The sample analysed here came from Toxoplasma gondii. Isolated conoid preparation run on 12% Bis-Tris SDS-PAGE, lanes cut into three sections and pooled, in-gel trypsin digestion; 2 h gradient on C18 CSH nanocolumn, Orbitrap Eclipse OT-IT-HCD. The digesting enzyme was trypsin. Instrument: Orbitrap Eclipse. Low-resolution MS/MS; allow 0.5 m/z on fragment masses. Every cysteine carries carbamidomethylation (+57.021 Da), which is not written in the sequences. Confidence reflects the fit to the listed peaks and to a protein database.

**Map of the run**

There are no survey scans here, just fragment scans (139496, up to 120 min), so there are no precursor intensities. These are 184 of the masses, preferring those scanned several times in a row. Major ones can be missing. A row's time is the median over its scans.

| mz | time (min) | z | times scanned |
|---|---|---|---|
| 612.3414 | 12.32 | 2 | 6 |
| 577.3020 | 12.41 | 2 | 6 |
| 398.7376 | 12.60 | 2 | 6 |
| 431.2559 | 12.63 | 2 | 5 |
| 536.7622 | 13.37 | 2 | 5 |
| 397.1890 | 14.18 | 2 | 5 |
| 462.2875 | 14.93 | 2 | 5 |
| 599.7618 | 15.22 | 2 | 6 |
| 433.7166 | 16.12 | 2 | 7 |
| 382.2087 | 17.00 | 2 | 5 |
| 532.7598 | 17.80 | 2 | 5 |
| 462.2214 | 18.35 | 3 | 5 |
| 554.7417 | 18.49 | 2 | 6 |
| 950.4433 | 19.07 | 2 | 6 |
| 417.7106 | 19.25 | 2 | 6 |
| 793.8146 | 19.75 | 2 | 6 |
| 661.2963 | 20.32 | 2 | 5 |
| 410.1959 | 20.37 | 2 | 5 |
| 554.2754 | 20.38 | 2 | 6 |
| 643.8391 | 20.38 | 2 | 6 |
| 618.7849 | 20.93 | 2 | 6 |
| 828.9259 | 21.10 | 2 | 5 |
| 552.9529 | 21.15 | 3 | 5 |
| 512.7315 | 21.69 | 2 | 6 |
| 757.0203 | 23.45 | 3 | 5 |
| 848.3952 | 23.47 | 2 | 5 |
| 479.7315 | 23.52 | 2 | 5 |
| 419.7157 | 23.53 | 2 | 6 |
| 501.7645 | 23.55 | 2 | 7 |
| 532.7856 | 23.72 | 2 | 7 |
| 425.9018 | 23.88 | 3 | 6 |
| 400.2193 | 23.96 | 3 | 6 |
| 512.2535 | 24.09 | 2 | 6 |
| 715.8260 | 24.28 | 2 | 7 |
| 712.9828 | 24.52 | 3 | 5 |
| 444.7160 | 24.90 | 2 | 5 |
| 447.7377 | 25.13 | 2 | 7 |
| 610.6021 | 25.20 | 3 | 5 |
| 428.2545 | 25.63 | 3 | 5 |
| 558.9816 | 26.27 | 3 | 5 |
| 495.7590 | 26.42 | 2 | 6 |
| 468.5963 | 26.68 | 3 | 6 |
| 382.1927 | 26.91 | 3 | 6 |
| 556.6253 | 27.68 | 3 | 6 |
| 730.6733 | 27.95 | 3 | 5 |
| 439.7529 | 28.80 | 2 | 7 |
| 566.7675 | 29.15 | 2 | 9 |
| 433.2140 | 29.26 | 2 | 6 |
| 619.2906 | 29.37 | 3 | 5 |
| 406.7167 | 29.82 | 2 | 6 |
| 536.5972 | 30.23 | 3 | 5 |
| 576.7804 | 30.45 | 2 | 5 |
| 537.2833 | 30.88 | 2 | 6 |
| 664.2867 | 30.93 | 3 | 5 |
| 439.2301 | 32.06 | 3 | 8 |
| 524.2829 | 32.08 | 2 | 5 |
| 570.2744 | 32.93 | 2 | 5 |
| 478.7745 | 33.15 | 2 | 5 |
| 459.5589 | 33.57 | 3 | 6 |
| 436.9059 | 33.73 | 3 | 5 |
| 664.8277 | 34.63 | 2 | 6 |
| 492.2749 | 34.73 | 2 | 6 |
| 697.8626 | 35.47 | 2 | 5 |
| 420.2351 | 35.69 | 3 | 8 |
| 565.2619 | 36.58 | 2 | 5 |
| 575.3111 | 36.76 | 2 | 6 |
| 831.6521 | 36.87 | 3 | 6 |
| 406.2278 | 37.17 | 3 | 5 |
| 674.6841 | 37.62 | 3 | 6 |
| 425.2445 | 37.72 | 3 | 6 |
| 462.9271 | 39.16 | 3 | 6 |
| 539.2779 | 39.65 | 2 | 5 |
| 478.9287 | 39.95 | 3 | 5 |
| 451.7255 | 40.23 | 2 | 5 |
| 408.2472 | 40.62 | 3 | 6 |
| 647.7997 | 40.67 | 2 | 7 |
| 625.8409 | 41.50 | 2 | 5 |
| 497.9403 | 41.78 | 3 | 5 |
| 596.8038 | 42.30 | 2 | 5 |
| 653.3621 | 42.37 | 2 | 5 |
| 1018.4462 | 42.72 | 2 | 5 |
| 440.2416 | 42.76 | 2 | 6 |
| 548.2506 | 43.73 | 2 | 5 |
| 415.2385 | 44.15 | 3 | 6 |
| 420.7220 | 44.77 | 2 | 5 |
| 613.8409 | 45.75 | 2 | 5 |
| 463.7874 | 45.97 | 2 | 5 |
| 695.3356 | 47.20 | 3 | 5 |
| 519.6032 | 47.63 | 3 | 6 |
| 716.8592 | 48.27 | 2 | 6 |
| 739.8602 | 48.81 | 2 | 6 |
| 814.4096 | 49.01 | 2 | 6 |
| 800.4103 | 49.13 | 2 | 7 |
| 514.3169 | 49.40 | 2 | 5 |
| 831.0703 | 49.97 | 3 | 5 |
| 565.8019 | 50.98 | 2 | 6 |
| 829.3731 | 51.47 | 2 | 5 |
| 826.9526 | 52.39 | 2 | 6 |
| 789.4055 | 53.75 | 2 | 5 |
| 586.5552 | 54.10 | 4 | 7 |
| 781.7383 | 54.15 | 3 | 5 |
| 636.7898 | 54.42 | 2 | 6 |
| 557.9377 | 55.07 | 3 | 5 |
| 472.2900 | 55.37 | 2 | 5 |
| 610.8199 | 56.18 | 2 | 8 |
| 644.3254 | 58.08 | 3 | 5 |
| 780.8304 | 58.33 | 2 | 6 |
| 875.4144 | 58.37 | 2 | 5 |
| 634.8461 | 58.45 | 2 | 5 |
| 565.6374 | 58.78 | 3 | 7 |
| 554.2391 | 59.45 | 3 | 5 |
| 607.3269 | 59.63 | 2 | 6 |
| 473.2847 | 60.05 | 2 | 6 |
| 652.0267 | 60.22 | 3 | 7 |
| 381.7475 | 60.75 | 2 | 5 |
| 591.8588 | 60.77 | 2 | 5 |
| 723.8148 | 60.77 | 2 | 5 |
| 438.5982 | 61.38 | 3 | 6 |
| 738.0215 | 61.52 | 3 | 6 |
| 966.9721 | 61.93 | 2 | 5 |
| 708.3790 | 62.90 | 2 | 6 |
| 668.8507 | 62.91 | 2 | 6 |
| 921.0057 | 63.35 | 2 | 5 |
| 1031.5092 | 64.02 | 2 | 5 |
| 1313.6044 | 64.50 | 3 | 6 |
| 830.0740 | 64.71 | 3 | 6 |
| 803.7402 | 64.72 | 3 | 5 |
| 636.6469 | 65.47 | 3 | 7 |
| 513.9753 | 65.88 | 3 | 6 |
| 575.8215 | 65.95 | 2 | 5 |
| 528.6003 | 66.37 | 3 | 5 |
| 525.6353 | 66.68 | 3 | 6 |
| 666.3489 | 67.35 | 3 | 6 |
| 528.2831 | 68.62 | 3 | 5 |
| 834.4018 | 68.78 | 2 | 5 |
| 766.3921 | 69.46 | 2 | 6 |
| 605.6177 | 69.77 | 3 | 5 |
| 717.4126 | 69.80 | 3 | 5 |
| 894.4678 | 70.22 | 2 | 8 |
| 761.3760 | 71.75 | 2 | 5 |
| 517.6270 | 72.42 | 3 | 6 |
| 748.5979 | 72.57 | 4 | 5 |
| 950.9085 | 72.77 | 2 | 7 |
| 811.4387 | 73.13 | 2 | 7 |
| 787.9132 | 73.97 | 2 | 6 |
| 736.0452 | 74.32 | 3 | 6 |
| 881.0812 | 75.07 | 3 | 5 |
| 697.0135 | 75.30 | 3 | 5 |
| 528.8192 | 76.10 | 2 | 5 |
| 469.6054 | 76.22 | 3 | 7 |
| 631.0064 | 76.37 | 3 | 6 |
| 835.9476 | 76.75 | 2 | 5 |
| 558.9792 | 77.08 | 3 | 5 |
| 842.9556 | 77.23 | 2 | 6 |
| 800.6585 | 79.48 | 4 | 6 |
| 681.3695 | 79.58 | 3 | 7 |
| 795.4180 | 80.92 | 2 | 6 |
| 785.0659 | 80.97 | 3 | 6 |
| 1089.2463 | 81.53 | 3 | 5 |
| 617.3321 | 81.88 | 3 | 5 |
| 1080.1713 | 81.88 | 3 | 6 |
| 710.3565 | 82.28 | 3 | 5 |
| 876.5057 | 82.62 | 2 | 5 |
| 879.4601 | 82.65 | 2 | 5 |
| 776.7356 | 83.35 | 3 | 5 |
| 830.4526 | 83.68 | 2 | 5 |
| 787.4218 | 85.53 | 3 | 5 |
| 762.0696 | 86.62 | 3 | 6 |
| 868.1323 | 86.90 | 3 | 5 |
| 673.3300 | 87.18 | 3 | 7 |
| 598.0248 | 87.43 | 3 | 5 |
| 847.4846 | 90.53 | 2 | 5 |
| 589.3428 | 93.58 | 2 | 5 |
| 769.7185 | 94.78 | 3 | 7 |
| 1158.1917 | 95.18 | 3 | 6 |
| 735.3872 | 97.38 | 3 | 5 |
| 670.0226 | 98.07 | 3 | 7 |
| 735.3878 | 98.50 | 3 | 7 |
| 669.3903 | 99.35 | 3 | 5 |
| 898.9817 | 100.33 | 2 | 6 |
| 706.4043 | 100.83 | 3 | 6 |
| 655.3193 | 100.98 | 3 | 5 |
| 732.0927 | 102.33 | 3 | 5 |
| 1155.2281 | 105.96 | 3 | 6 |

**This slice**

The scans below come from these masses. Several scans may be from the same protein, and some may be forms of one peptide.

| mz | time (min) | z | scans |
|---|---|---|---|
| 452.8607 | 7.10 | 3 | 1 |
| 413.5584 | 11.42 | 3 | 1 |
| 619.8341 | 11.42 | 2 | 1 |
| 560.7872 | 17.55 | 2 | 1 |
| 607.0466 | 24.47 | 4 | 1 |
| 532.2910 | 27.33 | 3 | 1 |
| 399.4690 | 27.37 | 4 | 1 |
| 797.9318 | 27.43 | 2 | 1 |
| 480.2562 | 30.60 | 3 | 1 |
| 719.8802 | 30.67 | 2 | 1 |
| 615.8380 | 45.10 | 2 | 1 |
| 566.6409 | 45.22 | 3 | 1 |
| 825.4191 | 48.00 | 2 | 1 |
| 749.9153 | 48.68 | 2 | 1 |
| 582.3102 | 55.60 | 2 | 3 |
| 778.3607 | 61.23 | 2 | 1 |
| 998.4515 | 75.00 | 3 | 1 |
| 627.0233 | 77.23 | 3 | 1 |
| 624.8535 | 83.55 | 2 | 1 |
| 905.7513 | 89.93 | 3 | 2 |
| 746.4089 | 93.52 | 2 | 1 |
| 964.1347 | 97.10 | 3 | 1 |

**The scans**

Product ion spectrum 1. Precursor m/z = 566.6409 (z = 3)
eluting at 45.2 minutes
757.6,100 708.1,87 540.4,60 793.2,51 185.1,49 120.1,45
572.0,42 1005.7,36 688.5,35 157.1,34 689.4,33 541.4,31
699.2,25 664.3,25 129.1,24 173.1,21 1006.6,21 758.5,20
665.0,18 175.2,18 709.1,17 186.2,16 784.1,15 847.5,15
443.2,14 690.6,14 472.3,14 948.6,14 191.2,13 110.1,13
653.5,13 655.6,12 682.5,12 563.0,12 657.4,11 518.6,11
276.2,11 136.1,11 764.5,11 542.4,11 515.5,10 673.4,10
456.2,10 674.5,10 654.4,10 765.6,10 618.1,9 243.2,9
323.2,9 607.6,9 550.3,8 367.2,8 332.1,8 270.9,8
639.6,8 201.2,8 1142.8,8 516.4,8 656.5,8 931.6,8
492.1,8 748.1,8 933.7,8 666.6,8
Candidates:
1) LAVSGGAHGTGFQQVLR	99%
What each peak is:
175.2  y(1) +R
515.5  y(4) +QVL
847.5  y(7) +GFQ
948.6  y(8) +T
1005.7  y(9) +G
1142.8  y(10) +H
572.0  y(10)(2+)
607.6  y(11)(2+) +A
664.3  y(13)(2+) +GG
708.1  y(14)(2+) +S
757.6  y(15)(2+) +V
793.2  y(16)(2+) +A
185.1  b(2) +LA
931.6  y(8)-NH3
563.0  y(10)-H2O(2+)
655.6  y(13)-H2O(2+)
784.1  y(16)-H2O(2+)
157.1  a(2) or y(1)-H2O
110.1  imm(H)
120.1  imm(F)
1006.6  y(9)+i

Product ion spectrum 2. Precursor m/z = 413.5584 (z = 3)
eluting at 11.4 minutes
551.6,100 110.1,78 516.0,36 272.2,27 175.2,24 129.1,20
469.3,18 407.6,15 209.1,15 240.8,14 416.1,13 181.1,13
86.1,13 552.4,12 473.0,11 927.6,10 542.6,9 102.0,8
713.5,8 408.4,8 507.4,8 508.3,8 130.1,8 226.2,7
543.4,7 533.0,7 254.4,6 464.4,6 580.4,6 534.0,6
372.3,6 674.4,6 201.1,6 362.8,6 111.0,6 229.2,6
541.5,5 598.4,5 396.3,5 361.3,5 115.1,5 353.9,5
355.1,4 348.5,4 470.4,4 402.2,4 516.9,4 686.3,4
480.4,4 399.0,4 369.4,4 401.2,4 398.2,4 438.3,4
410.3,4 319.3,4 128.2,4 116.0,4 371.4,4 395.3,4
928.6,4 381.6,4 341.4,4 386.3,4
Candidates:
1) HAAEREELKR	99%
What each peak is:
175.2  y(1) +R
674.4  y(5)
480.4  y(7)(2+) +ER
516.0  y(8)(2+) +A
551.6  y(9)(2+) +A
209.1  b(2) +HA
533.0  b(9)(2+)
181.1  a(2)
416.1  y(3) or y(6)(2+)
86.1  imm(L/I)
110.1  imm(H)

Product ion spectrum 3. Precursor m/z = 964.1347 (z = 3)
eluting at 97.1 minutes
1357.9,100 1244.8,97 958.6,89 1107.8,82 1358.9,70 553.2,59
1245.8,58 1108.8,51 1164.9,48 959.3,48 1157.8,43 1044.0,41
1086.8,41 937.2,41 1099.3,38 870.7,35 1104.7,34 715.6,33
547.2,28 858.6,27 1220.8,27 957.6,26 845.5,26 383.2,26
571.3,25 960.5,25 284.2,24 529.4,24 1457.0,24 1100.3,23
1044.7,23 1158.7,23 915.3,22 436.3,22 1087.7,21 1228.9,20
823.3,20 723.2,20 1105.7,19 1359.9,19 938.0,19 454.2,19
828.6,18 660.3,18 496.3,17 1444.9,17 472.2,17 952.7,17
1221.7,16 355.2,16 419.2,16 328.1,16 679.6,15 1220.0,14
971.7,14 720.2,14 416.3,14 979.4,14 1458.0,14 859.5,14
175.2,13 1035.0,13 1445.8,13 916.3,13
Candidates:
1) QCM[+15.9949]QLQEQLASISHLFDASQAEIAR	99%
What each peak is:
175.2  y(1) +R
845.5  y(8)
1220.8  y(11) +LFD
1357.9  y(12) +H
679.6  y(12)(2+)
1444.9  y(13) +S
723.2  y(13)(2+)
823.3  y(15)(2+) +SI
858.6  y(16)(2+) +A
915.3  y(17)(2+) +L
979.4  y(18)(2+) +Q
1044.0  y(19)(2+) +E
436.3  b(3) +QCM[+15.9949]
828.6  y(8)-NH3
419.2  b(3)-NH3
660.3  b(5)-NH3
1107.8  y(10) or y(20)(2+)
1157.8  b(9)-H2O or b(20)-H2O(2+)
958.6  precursor-H2O(3+)
1221.7  y(11)+i
1445.8  y(13)+i

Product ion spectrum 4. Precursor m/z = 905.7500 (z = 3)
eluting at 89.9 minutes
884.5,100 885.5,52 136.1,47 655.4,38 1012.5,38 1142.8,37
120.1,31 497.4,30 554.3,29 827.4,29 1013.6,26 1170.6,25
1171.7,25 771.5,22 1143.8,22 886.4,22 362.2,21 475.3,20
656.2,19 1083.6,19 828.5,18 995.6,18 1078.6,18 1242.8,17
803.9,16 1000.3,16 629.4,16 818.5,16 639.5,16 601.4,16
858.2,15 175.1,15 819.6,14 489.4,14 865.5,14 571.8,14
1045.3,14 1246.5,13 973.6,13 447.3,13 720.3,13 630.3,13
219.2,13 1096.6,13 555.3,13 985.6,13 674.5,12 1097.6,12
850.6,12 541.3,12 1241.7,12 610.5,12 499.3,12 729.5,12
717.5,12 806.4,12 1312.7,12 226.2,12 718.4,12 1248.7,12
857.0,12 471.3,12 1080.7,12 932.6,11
Candidates:
1) FVDLLEECAFSYASAQGGDTGPPQR	99%
What each peak is:
175.1  y(1) +R
497.4  y(4) +PPQ
554.3  y(5) +G
655.4  y(6) +T
827.4  y(8) +GD
884.5  y(9) +G
1012.5  y(10) +Q
1083.6  y(11) +A
1170.6  y(12) +S
1241.7  y(13) +A
1000.3  y(19)(2+)
362.2  b(3) +FVD
475.3  b(4) +L
717.5  b(6) +LE
973.6  b(18)(2+)
219.2  a(2)
447.3  a(4)
120.1  imm(F)
136.1  imm(Y)
555.3  y(5)+i
656.2  y(6)+i
828.5  y(8)+i
885.5  y(9)+i
1013.6  y(10)+i

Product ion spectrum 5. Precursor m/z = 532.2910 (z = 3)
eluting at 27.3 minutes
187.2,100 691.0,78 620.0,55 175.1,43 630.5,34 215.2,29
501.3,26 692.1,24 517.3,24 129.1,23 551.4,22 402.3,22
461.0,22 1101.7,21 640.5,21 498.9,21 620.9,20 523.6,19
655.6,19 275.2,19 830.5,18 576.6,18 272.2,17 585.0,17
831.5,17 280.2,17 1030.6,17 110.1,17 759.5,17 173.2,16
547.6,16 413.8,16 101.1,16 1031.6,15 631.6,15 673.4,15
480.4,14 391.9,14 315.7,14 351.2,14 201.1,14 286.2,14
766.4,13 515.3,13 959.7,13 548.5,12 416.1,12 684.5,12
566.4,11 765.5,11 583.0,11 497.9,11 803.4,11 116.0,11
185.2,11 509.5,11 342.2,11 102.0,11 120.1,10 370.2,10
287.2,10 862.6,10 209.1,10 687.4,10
Candidates:
1) TLAAHAAEAEEVVKR	99%
What each peak is:
175.1  y(1) +R
402.3  y(3) +VK
501.3  y(4) +V
630.5  y(5) +E
315.7  y(5)(2+)
759.5  y(6) +E
830.5  y(7) +A
959.7  y(8) +E
480.4  y(8)(2+)
1030.6  y(9) +A
1101.7  y(10) +A
551.4  y(10)(2+)
620.0  y(11)(2+) +H
655.6  y(12)(2+) +A
691.0  y(13)(2+) +A
215.2  b(2) +TL
286.2  b(3) +A
765.5  b(8)
187.2  a(2)
110.1  imm(H)
631.6  y(5)+i

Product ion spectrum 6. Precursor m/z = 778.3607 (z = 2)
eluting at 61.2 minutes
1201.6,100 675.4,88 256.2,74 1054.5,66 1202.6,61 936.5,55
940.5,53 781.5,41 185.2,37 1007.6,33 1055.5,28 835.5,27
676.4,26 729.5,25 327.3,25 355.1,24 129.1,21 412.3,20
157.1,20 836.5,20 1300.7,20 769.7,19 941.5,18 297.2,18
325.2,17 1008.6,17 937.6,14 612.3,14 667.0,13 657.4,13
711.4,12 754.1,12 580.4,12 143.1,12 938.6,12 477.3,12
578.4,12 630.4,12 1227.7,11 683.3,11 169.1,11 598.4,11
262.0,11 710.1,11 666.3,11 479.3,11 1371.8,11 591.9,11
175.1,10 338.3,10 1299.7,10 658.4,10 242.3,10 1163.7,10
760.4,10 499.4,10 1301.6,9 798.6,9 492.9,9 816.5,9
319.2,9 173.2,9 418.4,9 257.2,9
Candidates:
1) LAAVFNCPGFCGSR	99%
What each peak is:
175.1  y(1) +R
262.0  y(2) +S
319.2  y(3) +G
479.3  y(4) +C
683.3  y(6) +GF
940.5  y(8) +CP
1054.5  y(9) +N
1201.6  y(10) +F
1300.7  y(11) +V
1371.8  y(12) +A
185.2  b(2) +LA
256.2  b(3) +A
355.1  b(4) +V
666.3  y(6)-NH3
598.4  b(6)-H2O
327.3  a(4)
157.1  a(2) or y(1)-H2O
769.7  precursor-H2O(2+)
941.5  y(8)+i
1055.5  y(9)+i
1202.6  y(10)+i
1301.6  y(11)+i

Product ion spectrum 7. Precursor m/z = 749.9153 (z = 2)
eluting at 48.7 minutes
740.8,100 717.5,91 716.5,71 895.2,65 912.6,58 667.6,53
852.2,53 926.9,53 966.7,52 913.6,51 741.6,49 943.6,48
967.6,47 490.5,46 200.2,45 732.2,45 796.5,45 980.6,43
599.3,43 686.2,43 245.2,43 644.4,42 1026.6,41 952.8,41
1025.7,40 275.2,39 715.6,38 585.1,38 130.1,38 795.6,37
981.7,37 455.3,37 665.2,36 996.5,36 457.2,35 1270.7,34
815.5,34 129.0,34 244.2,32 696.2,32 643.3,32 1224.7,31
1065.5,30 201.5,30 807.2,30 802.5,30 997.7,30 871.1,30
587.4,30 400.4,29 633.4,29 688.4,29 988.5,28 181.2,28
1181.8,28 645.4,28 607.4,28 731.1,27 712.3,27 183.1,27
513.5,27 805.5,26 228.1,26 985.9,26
Candidates:
1) EREALLAELQAQK	95%
What each peak is:
275.2  y(2) +QK
587.4  y(5) +LQA
716.5  y(6) +E
607.4  y(11)(2+)
599.3  b(5)
712.3  b(6) +L
912.6  b(8) +AE
1025.7  b(9) +L
513.5  b(9)(2+)
1224.7  b(11) +QA
740.8  precursor-H2O(2+)

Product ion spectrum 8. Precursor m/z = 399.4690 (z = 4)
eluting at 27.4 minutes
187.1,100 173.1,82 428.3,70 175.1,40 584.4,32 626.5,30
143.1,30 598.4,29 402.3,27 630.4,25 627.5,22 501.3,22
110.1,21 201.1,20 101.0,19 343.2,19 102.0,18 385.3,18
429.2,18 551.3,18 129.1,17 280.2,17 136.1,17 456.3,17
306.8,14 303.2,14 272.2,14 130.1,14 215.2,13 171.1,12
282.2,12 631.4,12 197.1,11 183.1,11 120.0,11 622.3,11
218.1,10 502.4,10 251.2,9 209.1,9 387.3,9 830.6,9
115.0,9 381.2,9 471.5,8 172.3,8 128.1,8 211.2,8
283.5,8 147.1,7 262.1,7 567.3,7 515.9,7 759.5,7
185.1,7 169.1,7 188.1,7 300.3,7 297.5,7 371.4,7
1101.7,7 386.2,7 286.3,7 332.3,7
Same neutral mass as scan 5, at another charge and at about the same time. The peaks in common include scan 5's y(1), y(3), y(4), y(5), y(6), y(7), y(10) and y(10)(2+).
Candidates:
1) TLAAHAAEAEEVVKR	99%
What each peak is:
175.1  y(1) +R
303.2  y(2) +K
402.3  y(3) +V
501.3  y(4) +V
630.4  y(5) +E
759.5  y(6) +E
830.6  y(7) +A
515.9  y(9)(2+) +AE
1101.7  y(10) +A
551.3  y(10)(2+)
215.2  b(2) +TL
385.3  y(3)-NH3
197.1  b(2)-H2O
187.1  a(2)
110.1  imm(H)
386.2  y(3)-NH3+i
502.4  y(4)+i
631.4  y(5)+i

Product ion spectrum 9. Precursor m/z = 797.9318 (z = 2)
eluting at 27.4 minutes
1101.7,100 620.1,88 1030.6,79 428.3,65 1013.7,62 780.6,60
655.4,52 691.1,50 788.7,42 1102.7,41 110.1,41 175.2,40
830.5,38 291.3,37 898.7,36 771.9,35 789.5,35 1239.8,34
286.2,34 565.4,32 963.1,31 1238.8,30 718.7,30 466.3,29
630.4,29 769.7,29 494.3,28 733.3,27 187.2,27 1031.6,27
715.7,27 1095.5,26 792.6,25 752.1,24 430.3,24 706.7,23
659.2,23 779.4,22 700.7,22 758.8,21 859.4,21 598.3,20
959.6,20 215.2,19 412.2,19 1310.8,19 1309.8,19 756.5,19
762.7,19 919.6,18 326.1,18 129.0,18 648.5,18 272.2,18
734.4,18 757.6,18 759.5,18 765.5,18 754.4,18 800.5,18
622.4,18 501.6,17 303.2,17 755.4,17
Same neutral mass as scan 5, in a different charge state and at about the same time. Shared peaks include scan 5's y(6), y(7), y(8), y(9), y(10), y(11)(2+), y(12)(2+) and y(13)(2+).
Candidates:
1) TLAAHAAEAEEVVKR	99%
What each peak is:
175.2  y(1) +R
303.2  y(2) +K
501.6  y(4) +VV
630.4  y(5) +E
759.5  y(6) +E
830.5  y(7) +A
959.6  y(8) +E
1030.6  y(9) +A
1101.7  y(10) +A
1238.8  y(11) +H
620.1  y(11)(2+)
1309.8  y(12) +A
655.4  y(12)(2+)
691.1  y(13)(2+) +A
215.2  b(2) +TL
286.2  b(3) +A
494.3  b(5) +AH
565.4  b(6) +A
765.5  b(8) +AE
187.2  a(2)
466.3  a(5)
788.7  precursor-H2O(2+)
110.1  imm(H)
1031.6  y(9)+i
1102.7  y(10)+i
1310.8  y(12)+i

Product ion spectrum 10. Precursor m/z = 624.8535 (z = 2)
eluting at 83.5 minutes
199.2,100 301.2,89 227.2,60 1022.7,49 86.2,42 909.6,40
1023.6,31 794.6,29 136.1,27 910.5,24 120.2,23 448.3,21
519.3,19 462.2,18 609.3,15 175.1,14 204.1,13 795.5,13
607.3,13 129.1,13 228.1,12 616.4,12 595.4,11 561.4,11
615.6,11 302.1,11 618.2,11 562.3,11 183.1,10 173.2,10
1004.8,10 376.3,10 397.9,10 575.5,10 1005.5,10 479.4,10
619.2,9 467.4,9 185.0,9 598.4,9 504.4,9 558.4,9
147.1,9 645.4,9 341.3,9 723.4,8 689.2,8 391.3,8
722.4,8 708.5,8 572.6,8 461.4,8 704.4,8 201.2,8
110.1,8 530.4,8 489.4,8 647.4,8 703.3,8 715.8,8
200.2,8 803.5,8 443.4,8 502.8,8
Candidates:
1) LLIDFQAFPGK	99%
What each peak is:
147.1  y(1) +K
204.1  y(2) +G
301.2  y(3) +P
448.3  y(4) +F
519.3  y(5) +A
647.4  y(6) +Q
794.6  y(7) +F
397.9  y(7)(2+)
909.6  y(8) +D
1022.7  y(9) +I
227.2  b(2) +LL
129.1  y(1)-H2O
502.8  y(9)-H2O(2+)
199.2  a(2)
120.2  imm(F)
795.5  y(7)+i
910.5  y(8)+i
1023.6  y(9)+i

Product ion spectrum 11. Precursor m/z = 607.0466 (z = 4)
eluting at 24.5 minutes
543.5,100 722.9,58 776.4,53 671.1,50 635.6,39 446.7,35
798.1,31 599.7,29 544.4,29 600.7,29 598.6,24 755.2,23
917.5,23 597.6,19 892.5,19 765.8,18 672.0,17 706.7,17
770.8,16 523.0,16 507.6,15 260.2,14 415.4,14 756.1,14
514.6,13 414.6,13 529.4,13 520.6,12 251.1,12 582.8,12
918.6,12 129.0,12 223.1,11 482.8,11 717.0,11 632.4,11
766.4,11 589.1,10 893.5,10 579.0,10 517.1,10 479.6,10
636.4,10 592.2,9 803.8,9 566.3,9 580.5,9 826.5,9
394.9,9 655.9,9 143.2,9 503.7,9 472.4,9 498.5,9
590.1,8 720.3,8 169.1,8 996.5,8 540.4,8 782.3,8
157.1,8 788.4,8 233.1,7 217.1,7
Candidates:
1) VCGERGEEPAAALGAEQRPGSAGR	99%
What each peak is:
479.6  y(9)(2+)
635.6  y(13)(2+)
706.7  y(15)(2+) +AA
755.2  y(16)(2+) +P
722.9  y(22)(3+)
776.4  y(23)(3+) +C
260.2  b(2) +VC
788.4  b(7)
394.9  b(7)(2+)
917.5  b(8) +E
579.0  b(11)(2+) +PAA
157.1  y(1)-H2O
996.5  b(9)-H2O
543.5  b(10)(2+) or y(11)(2+)
671.1  y(14)(2+) or b(13)(2+)
918.6  b(8)+i

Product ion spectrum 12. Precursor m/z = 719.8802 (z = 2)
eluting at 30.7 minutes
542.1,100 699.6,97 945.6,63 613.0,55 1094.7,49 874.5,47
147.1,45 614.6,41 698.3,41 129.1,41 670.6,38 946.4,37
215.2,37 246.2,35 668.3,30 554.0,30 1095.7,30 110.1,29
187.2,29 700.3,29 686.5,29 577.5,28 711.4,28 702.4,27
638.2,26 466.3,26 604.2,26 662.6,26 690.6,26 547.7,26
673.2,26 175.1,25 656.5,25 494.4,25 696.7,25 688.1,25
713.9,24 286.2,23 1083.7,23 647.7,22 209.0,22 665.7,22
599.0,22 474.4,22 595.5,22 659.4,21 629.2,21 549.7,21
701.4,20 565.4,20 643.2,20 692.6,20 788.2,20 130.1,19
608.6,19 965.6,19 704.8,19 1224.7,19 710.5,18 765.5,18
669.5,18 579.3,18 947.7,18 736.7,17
Against scan 8, the neutral mass is about 156.10 Da lighter. Shared peaks include that scan's b(2). Shifted by that mass: scan 8's y(2) to 147.1 (y(1) here), y(3) to 246.2 (y(2) here), y(5) to 474.4 (y(4) here), y(10) to 945.6 (y(9) here).
Candidates:
1) TLAAHAAEAEEVVK	99%
What each peak is:
147.1  y(1) +K
246.2  y(2) +V
474.4  y(4) +EV
874.5  y(8)
945.6  y(9) +A
542.1  y(10)(2+) +H
577.5  y(11)(2+) +A
1224.7  y(12) +A
613.0  y(12)(2+)
215.2  b(2) +TL
286.2  b(3) +A
494.4  b(5) +AH
565.4  b(6) +A
765.5  b(8) +AE
965.6  b(10) +AE
1094.7  b(11) +E
129.1  y(1)-H2O
656.5  y(6)-H2O
187.2  a(2)
466.3  a(5)
110.1  imm(H)
946.4  y(9)+i
1095.7  b(11)+i

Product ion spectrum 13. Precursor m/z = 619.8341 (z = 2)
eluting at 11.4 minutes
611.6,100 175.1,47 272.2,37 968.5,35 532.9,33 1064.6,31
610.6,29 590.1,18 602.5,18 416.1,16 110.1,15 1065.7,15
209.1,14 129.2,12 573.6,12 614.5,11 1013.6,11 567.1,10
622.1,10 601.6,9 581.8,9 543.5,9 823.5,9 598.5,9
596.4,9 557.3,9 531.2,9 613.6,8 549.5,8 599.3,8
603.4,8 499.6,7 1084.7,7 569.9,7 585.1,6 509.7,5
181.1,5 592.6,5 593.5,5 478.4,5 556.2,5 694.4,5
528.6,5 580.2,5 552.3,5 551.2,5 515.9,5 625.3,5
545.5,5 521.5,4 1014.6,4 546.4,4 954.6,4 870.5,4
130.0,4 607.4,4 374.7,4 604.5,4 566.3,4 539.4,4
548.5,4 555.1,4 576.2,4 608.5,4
Same neutral mass as scan 2, in a different charge state and at about the same time. The peaks in common include scan 2's b(2), b(9)(2+), y(1) and y(8)(2+).
Candidates:
1) HAAEREELKR	95%
What each peak is:
175.1  y(1) +R
545.5  y(4) +ELK
515.9  y(8)(2+)
209.1  b(2) +HA
694.4  b(6)
823.5  b(7) +E
1064.6  b(9) +LK
532.9  b(9)(2+)
1013.6  y(8)-NH3
1084.7  y(9)-NH3
181.1  a(2)
416.1  y(3) or y(6)(2+)
610.6  precursor-H2O(2+)
1014.6  y(8)-NH3+i
1065.7  b(9)+i

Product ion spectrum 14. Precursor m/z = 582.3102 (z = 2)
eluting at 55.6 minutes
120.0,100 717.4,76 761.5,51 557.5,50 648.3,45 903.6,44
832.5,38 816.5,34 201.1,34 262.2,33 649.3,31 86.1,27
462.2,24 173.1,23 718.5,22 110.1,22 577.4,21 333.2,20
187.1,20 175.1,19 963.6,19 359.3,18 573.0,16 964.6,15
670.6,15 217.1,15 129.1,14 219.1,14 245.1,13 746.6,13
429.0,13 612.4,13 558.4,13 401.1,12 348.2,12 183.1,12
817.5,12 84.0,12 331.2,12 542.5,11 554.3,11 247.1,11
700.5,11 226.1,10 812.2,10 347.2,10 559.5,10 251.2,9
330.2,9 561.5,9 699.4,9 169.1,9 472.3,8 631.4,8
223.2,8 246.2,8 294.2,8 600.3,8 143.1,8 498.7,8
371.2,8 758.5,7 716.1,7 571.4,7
Candidates:
1) EAFVCPLTVK	95%
What each peak is:
347.2  y(3) +TVK
557.5  y(5) +PL
717.4  y(6) +C
359.3  y(6)(2+)
816.5  y(7) +V
963.6  y(8) +F
201.1  b(2) +EA
348.2  b(3) +F
129.1  y(1)-H2O
699.4  y(6)-H2O
183.1  b(2)-H2O
173.1  a(2)
330.2  b(3)-H2O or y(3)-NH3
86.1  imm(L/I)
120.0  imm(F)
558.4  y(5)+i
718.5  y(6)+i

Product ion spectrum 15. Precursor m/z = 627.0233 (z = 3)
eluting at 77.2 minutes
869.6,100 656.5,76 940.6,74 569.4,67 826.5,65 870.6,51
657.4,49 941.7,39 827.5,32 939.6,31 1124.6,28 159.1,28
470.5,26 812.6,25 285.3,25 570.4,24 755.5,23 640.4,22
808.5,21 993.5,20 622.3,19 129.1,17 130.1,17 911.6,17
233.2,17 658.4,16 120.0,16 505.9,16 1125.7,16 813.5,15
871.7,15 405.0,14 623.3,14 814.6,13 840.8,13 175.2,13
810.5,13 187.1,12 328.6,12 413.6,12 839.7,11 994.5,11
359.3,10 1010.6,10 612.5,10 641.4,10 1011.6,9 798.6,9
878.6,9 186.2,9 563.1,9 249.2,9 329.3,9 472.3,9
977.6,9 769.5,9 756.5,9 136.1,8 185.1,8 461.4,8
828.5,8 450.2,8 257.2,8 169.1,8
Candidates:
1) EASRPVWLAGGVSPLLAR	99%
What each peak is:
175.2  y(1) +R
359.3  y(3) +LA
472.3  y(4) +L
569.4  y(5) +P
285.3  y(5)(2+)
656.5  y(6) +S
755.5  y(7) +V
812.6  y(8) +G
869.6  y(9) +G
940.6  y(10) +A
640.4  b(6)
826.5  b(7) +W
939.6  b(8) +L
470.5  b(8)(2+)
1010.6  b(9) +A
505.9  b(9)(2+)
1124.6  b(11) +GG
563.1  b(11)(2+)
612.5  b(12)(2+) +V
911.6  a(8)
808.5  b(7)-H2O or b(16)-H2O(2+)
159.1  imm(W)
570.4  y(5)+i
641.4  b(6)+i
756.5  y(7)+i
813.5  y(8)+i
827.5  b(7)+i
870.6  y(9)+i
941.7  y(10)+i
1125.7  b(11)+i

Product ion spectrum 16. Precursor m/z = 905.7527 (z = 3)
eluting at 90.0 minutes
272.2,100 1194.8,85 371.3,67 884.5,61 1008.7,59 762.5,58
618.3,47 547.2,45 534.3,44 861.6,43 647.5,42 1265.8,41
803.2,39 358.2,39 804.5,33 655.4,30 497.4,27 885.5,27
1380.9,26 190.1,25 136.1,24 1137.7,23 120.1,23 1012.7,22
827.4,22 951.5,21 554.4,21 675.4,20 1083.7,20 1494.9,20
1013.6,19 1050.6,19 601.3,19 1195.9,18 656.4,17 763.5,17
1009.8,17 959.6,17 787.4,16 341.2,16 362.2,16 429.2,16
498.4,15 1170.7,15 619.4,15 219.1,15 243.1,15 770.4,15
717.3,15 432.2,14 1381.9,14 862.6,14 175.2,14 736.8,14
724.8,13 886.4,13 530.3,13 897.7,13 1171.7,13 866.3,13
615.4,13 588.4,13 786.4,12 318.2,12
Same precursor as scan 4 and at about the same time. Recurring here: that scan's y(4), y(5), y(6), y(8), y(9), y(10), y(11) and y(12).
Candidates:
1) FVDLLEECAFSYASAQGGDTGPPQR	99%
What each peak is:
175.2  y(1) +R
497.4  y(4) +PPQ
554.4  y(5) +G
655.4  y(6) +T
770.4  y(7) +D
827.4  y(8) +G
884.5  y(9) +G
1012.7  y(10) +Q
1083.7  y(11) +A
1170.7  y(12) +S
362.2  b(3) +FVD
588.4  b(5) +LL
219.1  a(2)
120.1  imm(F)
136.1  imm(Y)
885.5  y(9)+i
1171.7  y(12)+i

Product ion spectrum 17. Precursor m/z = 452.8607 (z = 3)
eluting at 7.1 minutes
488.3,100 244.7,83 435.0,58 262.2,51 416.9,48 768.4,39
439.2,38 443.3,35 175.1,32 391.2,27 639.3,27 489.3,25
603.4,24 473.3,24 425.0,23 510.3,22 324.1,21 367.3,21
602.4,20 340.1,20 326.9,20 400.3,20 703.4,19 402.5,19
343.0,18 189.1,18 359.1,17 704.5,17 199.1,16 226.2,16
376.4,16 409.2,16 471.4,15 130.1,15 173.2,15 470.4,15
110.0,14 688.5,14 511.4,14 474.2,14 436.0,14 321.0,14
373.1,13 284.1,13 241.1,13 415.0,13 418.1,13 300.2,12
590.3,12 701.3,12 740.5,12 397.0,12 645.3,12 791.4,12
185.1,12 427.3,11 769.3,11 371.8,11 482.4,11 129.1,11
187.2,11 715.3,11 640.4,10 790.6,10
Candidates:
1) DAHDAEETPESR	99%
What each peak is:
175.1  y(1) +R
262.2  y(2) +S
391.2  y(3) +E
488.3  y(4) +P
244.7  y(4)(2+)
187.2  b(2) +DA
439.2  b(4) +HD
639.3  b(6) +AE
768.4  b(7) +E
435.0  b(8)(2+) +T
489.3  y(4)+i
640.4  b(6)+i
769.3  b(7)+i

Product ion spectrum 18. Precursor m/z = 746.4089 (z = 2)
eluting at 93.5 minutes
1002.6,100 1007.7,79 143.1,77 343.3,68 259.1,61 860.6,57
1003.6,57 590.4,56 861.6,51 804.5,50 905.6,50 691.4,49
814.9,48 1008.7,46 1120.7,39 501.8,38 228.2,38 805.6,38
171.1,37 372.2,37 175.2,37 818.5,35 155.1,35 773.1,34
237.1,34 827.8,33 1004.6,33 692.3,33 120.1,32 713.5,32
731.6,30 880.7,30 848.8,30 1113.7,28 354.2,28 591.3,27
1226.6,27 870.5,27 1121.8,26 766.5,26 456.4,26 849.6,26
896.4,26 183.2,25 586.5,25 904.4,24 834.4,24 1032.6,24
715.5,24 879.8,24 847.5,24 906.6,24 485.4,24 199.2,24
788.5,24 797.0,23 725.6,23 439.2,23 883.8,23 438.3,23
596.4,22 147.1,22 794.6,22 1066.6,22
Candidates:
1) EEILFFQELPVK	99%
What each peak is:
147.1  y(1) +K
343.3  y(3) +PV
456.4  y(4) +L
713.5  y(6) +QE
860.6  y(7) +F
1007.7  y(8) +F
1120.7  y(9) +L
259.1  b(2) +EE
372.2  b(3) +I
485.4  b(4) +L
228.2  y(2)-H2O
438.3  y(4)-H2O
354.2  b(3)-H2O
120.1  imm(F)
1008.7  y(8)+i
1121.8  y(9)+i

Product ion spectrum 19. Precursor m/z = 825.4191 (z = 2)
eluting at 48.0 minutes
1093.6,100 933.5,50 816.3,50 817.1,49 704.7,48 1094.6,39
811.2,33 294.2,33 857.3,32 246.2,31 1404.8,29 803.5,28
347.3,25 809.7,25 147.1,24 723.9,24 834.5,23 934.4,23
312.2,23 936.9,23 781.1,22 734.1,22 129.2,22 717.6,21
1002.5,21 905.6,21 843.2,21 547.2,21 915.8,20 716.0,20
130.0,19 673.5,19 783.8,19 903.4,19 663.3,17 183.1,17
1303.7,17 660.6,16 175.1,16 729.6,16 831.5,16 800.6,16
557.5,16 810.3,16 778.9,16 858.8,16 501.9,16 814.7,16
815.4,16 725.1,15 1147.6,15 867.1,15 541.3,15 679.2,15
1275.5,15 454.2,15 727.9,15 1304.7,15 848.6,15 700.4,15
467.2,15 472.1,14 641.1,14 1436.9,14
Compared with scan 14, the neutral mass is about 486.22 Da heavier. The peaks in common include that scan's y(3), y(5) and y(6). Shifted by that mass: that scan's b(3) to 834.5 (b(8) here).
Candidates:
1) SGADREAFVCPLTVK	99%
What each peak is:
147.1  y(1) +K
246.2  y(2) +V
347.3  y(3) +T
557.5  y(5) +PL
717.6  y(6) +C
660.6  y(11)(2+)
834.5  b(8)
933.5  b(9) +V
1093.6  b(10) +C
1303.7  b(12) +PL
1404.8  b(13) +T
129.2  y(1)-H2O
700.4  y(6)-NH3
934.4  b(9)+i
1094.6  b(10)+i
1304.7  b(12)+i

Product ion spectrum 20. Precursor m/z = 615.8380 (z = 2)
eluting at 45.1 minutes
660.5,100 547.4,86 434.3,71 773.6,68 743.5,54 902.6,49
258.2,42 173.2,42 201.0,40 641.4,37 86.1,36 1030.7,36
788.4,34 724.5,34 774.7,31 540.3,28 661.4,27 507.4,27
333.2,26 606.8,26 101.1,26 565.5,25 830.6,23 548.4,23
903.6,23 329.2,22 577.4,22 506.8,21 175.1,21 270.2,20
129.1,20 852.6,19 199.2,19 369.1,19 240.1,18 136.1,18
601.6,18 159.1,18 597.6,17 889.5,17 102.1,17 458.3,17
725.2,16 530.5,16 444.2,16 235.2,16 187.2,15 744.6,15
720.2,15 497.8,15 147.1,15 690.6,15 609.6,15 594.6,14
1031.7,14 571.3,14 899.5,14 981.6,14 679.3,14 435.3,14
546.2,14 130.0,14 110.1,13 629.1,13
Candidates:
1) AEQELLLTTGR	99%
What each peak is:
175.1  y(1) +R
333.2  y(3) +TG
434.3  y(4) +T
547.4  y(5) +L
660.5  y(6) +L
773.6  y(7) +L
902.6  y(8) +E
1030.7  y(9) +Q
201.0  b(2) +AE
329.2  b(3) +Q
458.3  b(4) +E
571.3  b(5) +L
981.6  b(9)-H2O
173.2  a(2)
606.8  precursor-H2O(2+)
86.1  imm(L/I)
435.3  y(4)+i
548.4  y(5)+i
661.4  y(6)+i
774.7  y(7)+i
903.6  y(8)+i
1031.7  y(9)+i

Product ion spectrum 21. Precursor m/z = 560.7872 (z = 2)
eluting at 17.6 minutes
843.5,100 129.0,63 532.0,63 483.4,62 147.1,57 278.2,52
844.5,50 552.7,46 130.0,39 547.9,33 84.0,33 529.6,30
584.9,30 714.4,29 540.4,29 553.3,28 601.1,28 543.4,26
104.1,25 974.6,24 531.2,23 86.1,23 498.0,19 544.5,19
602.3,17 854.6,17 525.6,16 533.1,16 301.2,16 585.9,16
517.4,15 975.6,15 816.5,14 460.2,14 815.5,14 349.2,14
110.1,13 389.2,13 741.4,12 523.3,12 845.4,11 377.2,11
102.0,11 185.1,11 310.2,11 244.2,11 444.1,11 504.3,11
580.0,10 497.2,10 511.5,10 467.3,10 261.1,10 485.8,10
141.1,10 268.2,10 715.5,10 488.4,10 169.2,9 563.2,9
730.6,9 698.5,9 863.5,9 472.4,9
Candidates:
1) VTRDELEMK	85%
2) anything else	15%
What each peak is:
147.1  y(1) +K
278.2  y(2) +M
511.5  y(8)(2+)
472.4  b(4)
714.4  b(6) +EL
843.5  b(7) +E
974.6  b(8) +M
129.0  y(1)-H2O
389.2  y(3)-H2O
261.1  y(2)-NH3 or y(4)(2+)
552.7  precursor-NH3(2+)
86.1  imm(L/I)
104.1  imm(M)
715.5  b(6)+i
844.5  b(7)+i
975.6  b(8)+i

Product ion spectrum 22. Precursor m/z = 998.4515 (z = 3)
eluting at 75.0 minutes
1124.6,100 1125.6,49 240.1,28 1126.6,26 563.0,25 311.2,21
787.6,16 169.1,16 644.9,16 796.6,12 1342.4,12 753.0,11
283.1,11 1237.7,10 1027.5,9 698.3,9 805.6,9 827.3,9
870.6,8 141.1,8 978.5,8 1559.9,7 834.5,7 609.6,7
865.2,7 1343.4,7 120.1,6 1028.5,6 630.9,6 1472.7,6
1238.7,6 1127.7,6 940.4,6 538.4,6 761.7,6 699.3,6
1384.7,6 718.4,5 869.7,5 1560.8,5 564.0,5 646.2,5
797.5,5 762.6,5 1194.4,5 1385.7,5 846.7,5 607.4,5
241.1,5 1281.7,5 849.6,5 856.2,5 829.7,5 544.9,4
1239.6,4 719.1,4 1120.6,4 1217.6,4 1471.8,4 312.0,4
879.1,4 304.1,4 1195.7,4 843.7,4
Candidates:
1) APAAPAETHAGNAEFSSFLPSLECCSSGK	99%
What each peak is:
538.4  y(5)
698.3  y(6) +C
827.3  y(7) +E
940.4  y(8) +L
1124.6  y(10) +PS
563.0  y(10)(2+)
1237.7  y(11) +L
1384.7  y(12) +F
1471.8  y(13) +S
1342.4  y(25)(2+)
169.1  b(2) +AP
240.1  b(3) +A
311.2  b(4) +A
544.9  b(12)(2+)
644.9  b(14)(2+) +AE
718.4  b(15)(2+) +F
805.6  b(17)(2+) +SS
879.1  b(18)(2+) +F
753.0  b(16)-H2O(2+)
796.6  b(17)-H2O(2+)
141.1  a(2)
1027.5  y(9) or b(21)(2+)
120.1  imm(F)
1125.6  y(10)+i
1238.7  y(11)+i
1385.7  y(12)+i

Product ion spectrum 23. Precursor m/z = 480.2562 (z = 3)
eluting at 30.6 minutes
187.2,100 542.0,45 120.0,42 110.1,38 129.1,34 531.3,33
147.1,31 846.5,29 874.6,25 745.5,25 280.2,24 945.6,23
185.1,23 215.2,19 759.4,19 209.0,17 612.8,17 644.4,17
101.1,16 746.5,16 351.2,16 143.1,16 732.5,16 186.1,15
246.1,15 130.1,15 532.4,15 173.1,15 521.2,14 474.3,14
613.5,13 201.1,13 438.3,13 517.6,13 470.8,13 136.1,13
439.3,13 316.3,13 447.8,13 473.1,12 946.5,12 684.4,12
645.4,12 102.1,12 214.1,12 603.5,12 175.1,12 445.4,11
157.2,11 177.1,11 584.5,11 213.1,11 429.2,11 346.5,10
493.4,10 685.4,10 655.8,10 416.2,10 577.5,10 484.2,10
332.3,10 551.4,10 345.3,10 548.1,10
Same neutral mass as scan 12, at another charge and at about the same time. The peaks in common include that scan's y(1), y(2), y(4), y(8), y(9), y(10)(2+), y(11)(2+) and y(12)(2+).
Candidates:
1) TLAAHAAEAEEVVK	99%
What each peak is:
147.1  y(1) +K
246.1  y(2) +V
345.3  y(3) +V
474.3  y(4) +E
603.5  y(5) +E
874.6  y(8) +AEA
945.6  y(9) +A
542.0  y(10)(2+) +H
577.5  y(11)(2+) +A
612.8  y(12)(2+) +A
215.2  b(2) +TL
129.1  y(1)-H2O
187.2  a(2)
110.1  imm(H)
946.5  y(9)+i

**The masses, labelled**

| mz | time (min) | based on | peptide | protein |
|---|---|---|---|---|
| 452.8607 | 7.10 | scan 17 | DAHDAEETPESR | Spindle assembly abnormal protein 6 N-terminal domain-containing protein (S8F1W0) |
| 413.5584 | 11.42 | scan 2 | HAAEREELKR | Spindle assembly abnormal protein 6 N-terminal domain-containing protein (S8F1W0) |
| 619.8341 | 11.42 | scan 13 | HAAEREELKR | Spindle assembly abnormal protein 6 N-terminal domain-containing protein (S8F1W0) |
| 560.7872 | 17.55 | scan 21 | VTRDELEMK | - |
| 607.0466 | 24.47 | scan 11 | VCGERGEEPAAALGAEQRPGSAGR | Spindle assembly abnormal protein 6 N-terminal domain-containing protein (S8F1W0) |
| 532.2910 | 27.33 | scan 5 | TLAAHAAEAEEVVKR | Spindle assembly abnormal protein 6 N-terminal domain-containing protein (S8F1W0) |
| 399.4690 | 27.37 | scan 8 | TLAAHAAEAEEVVKR | Spindle assembly abnormal protein 6 N-terminal domain-containing protein (S8F1W0) |
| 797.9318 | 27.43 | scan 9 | TLAAHAAEAEEVVKR | Spindle assembly abnormal protein 6 N-terminal domain-containing protein (S8F1W0) |
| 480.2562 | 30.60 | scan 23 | TLAAHAAEAEEVVK | Spindle assembly abnormal protein 6 N-terminal domain-containing protein (S8F1W0) |
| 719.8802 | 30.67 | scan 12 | TLAAHAAEAEEVVK | Spindle assembly abnormal protein 6 N-terminal domain-containing protein (S8F1W0) |
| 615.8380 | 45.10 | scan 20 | AEQELLLTTGR | Spindle assembly abnormal protein 6 N-terminal domain-containing protein (S8F1W0) |
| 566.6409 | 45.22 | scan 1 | LAVSGGAHGTGFQQVLR | Spindle assembly abnormal protein 6 N-terminal domain-containing protein (S8F1W0) |
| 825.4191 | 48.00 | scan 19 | SGADREAFVCPLTVK | Spindle assembly abnormal protein 6 N-terminal domain-containing protein (S8F1W0) |
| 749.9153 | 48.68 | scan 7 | EREALLAELQAQK | Spindle assembly abnormal protein 6 N-terminal domain-containing protein (S8F1W0) |
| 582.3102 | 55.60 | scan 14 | EAFVCPLTVK | Spindle assembly abnormal protein 6 N-terminal domain-containing protein (S8F1W0) |
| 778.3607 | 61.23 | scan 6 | LAAVFNCPGFCGSR | Spindle assembly abnormal protein 6 N-terminal domain-containing protein (S8F1W0) |
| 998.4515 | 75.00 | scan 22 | APAAPAETHAGNAEFSSFLPSLECCSSGK | Spindle assembly abnormal protein 6 N-terminal domain-containing protein (S8F1W0) |
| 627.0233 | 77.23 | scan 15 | EASRPVWLAGGVSPLLAR | Spindle assembly abnormal protein 6 N-terminal domain-containing protein (S8F1W0) |
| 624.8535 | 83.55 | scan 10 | LLIDFQAFPGK | Spindle assembly abnormal protein 6 N-terminal domain-containing protein (S8F1W0) |
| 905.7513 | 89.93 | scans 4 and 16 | FVDLLEECAFSYASAQGGDTGPPQR | Spindle assembly abnormal protein 6 N-terminal domain-containing protein (S8F1W0) |
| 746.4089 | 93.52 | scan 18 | EEILFFQELPVK | Spindle assembly abnormal protein 6 N-terminal domain-containing protein (S8F1W0) |
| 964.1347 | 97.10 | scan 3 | QCM[+15.9949]QLQEQLASISHLFDASQAEIAR | Spindle assembly abnormal protein 6 N-terminal domain-containing protein (S8F1W0) |

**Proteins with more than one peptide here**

- Scans 1, 2, 3, 4, 5, 6, 7, 8, 9, 10, 11, 12, 13, 14, 15, 16, 17, 18, 19, 20, 22 and 23: 17 peptides of Spindle assembly abnormal protein 6 N-terminal domain-containing protein (TGME49_306430, S8F1W0). These scans cover residues 82-93, 194-217, 385-402, 415-426, 429-460, 491-569, 636-660, 676-690, 702-711, 716-726 and 799-811 of its 1150 residues.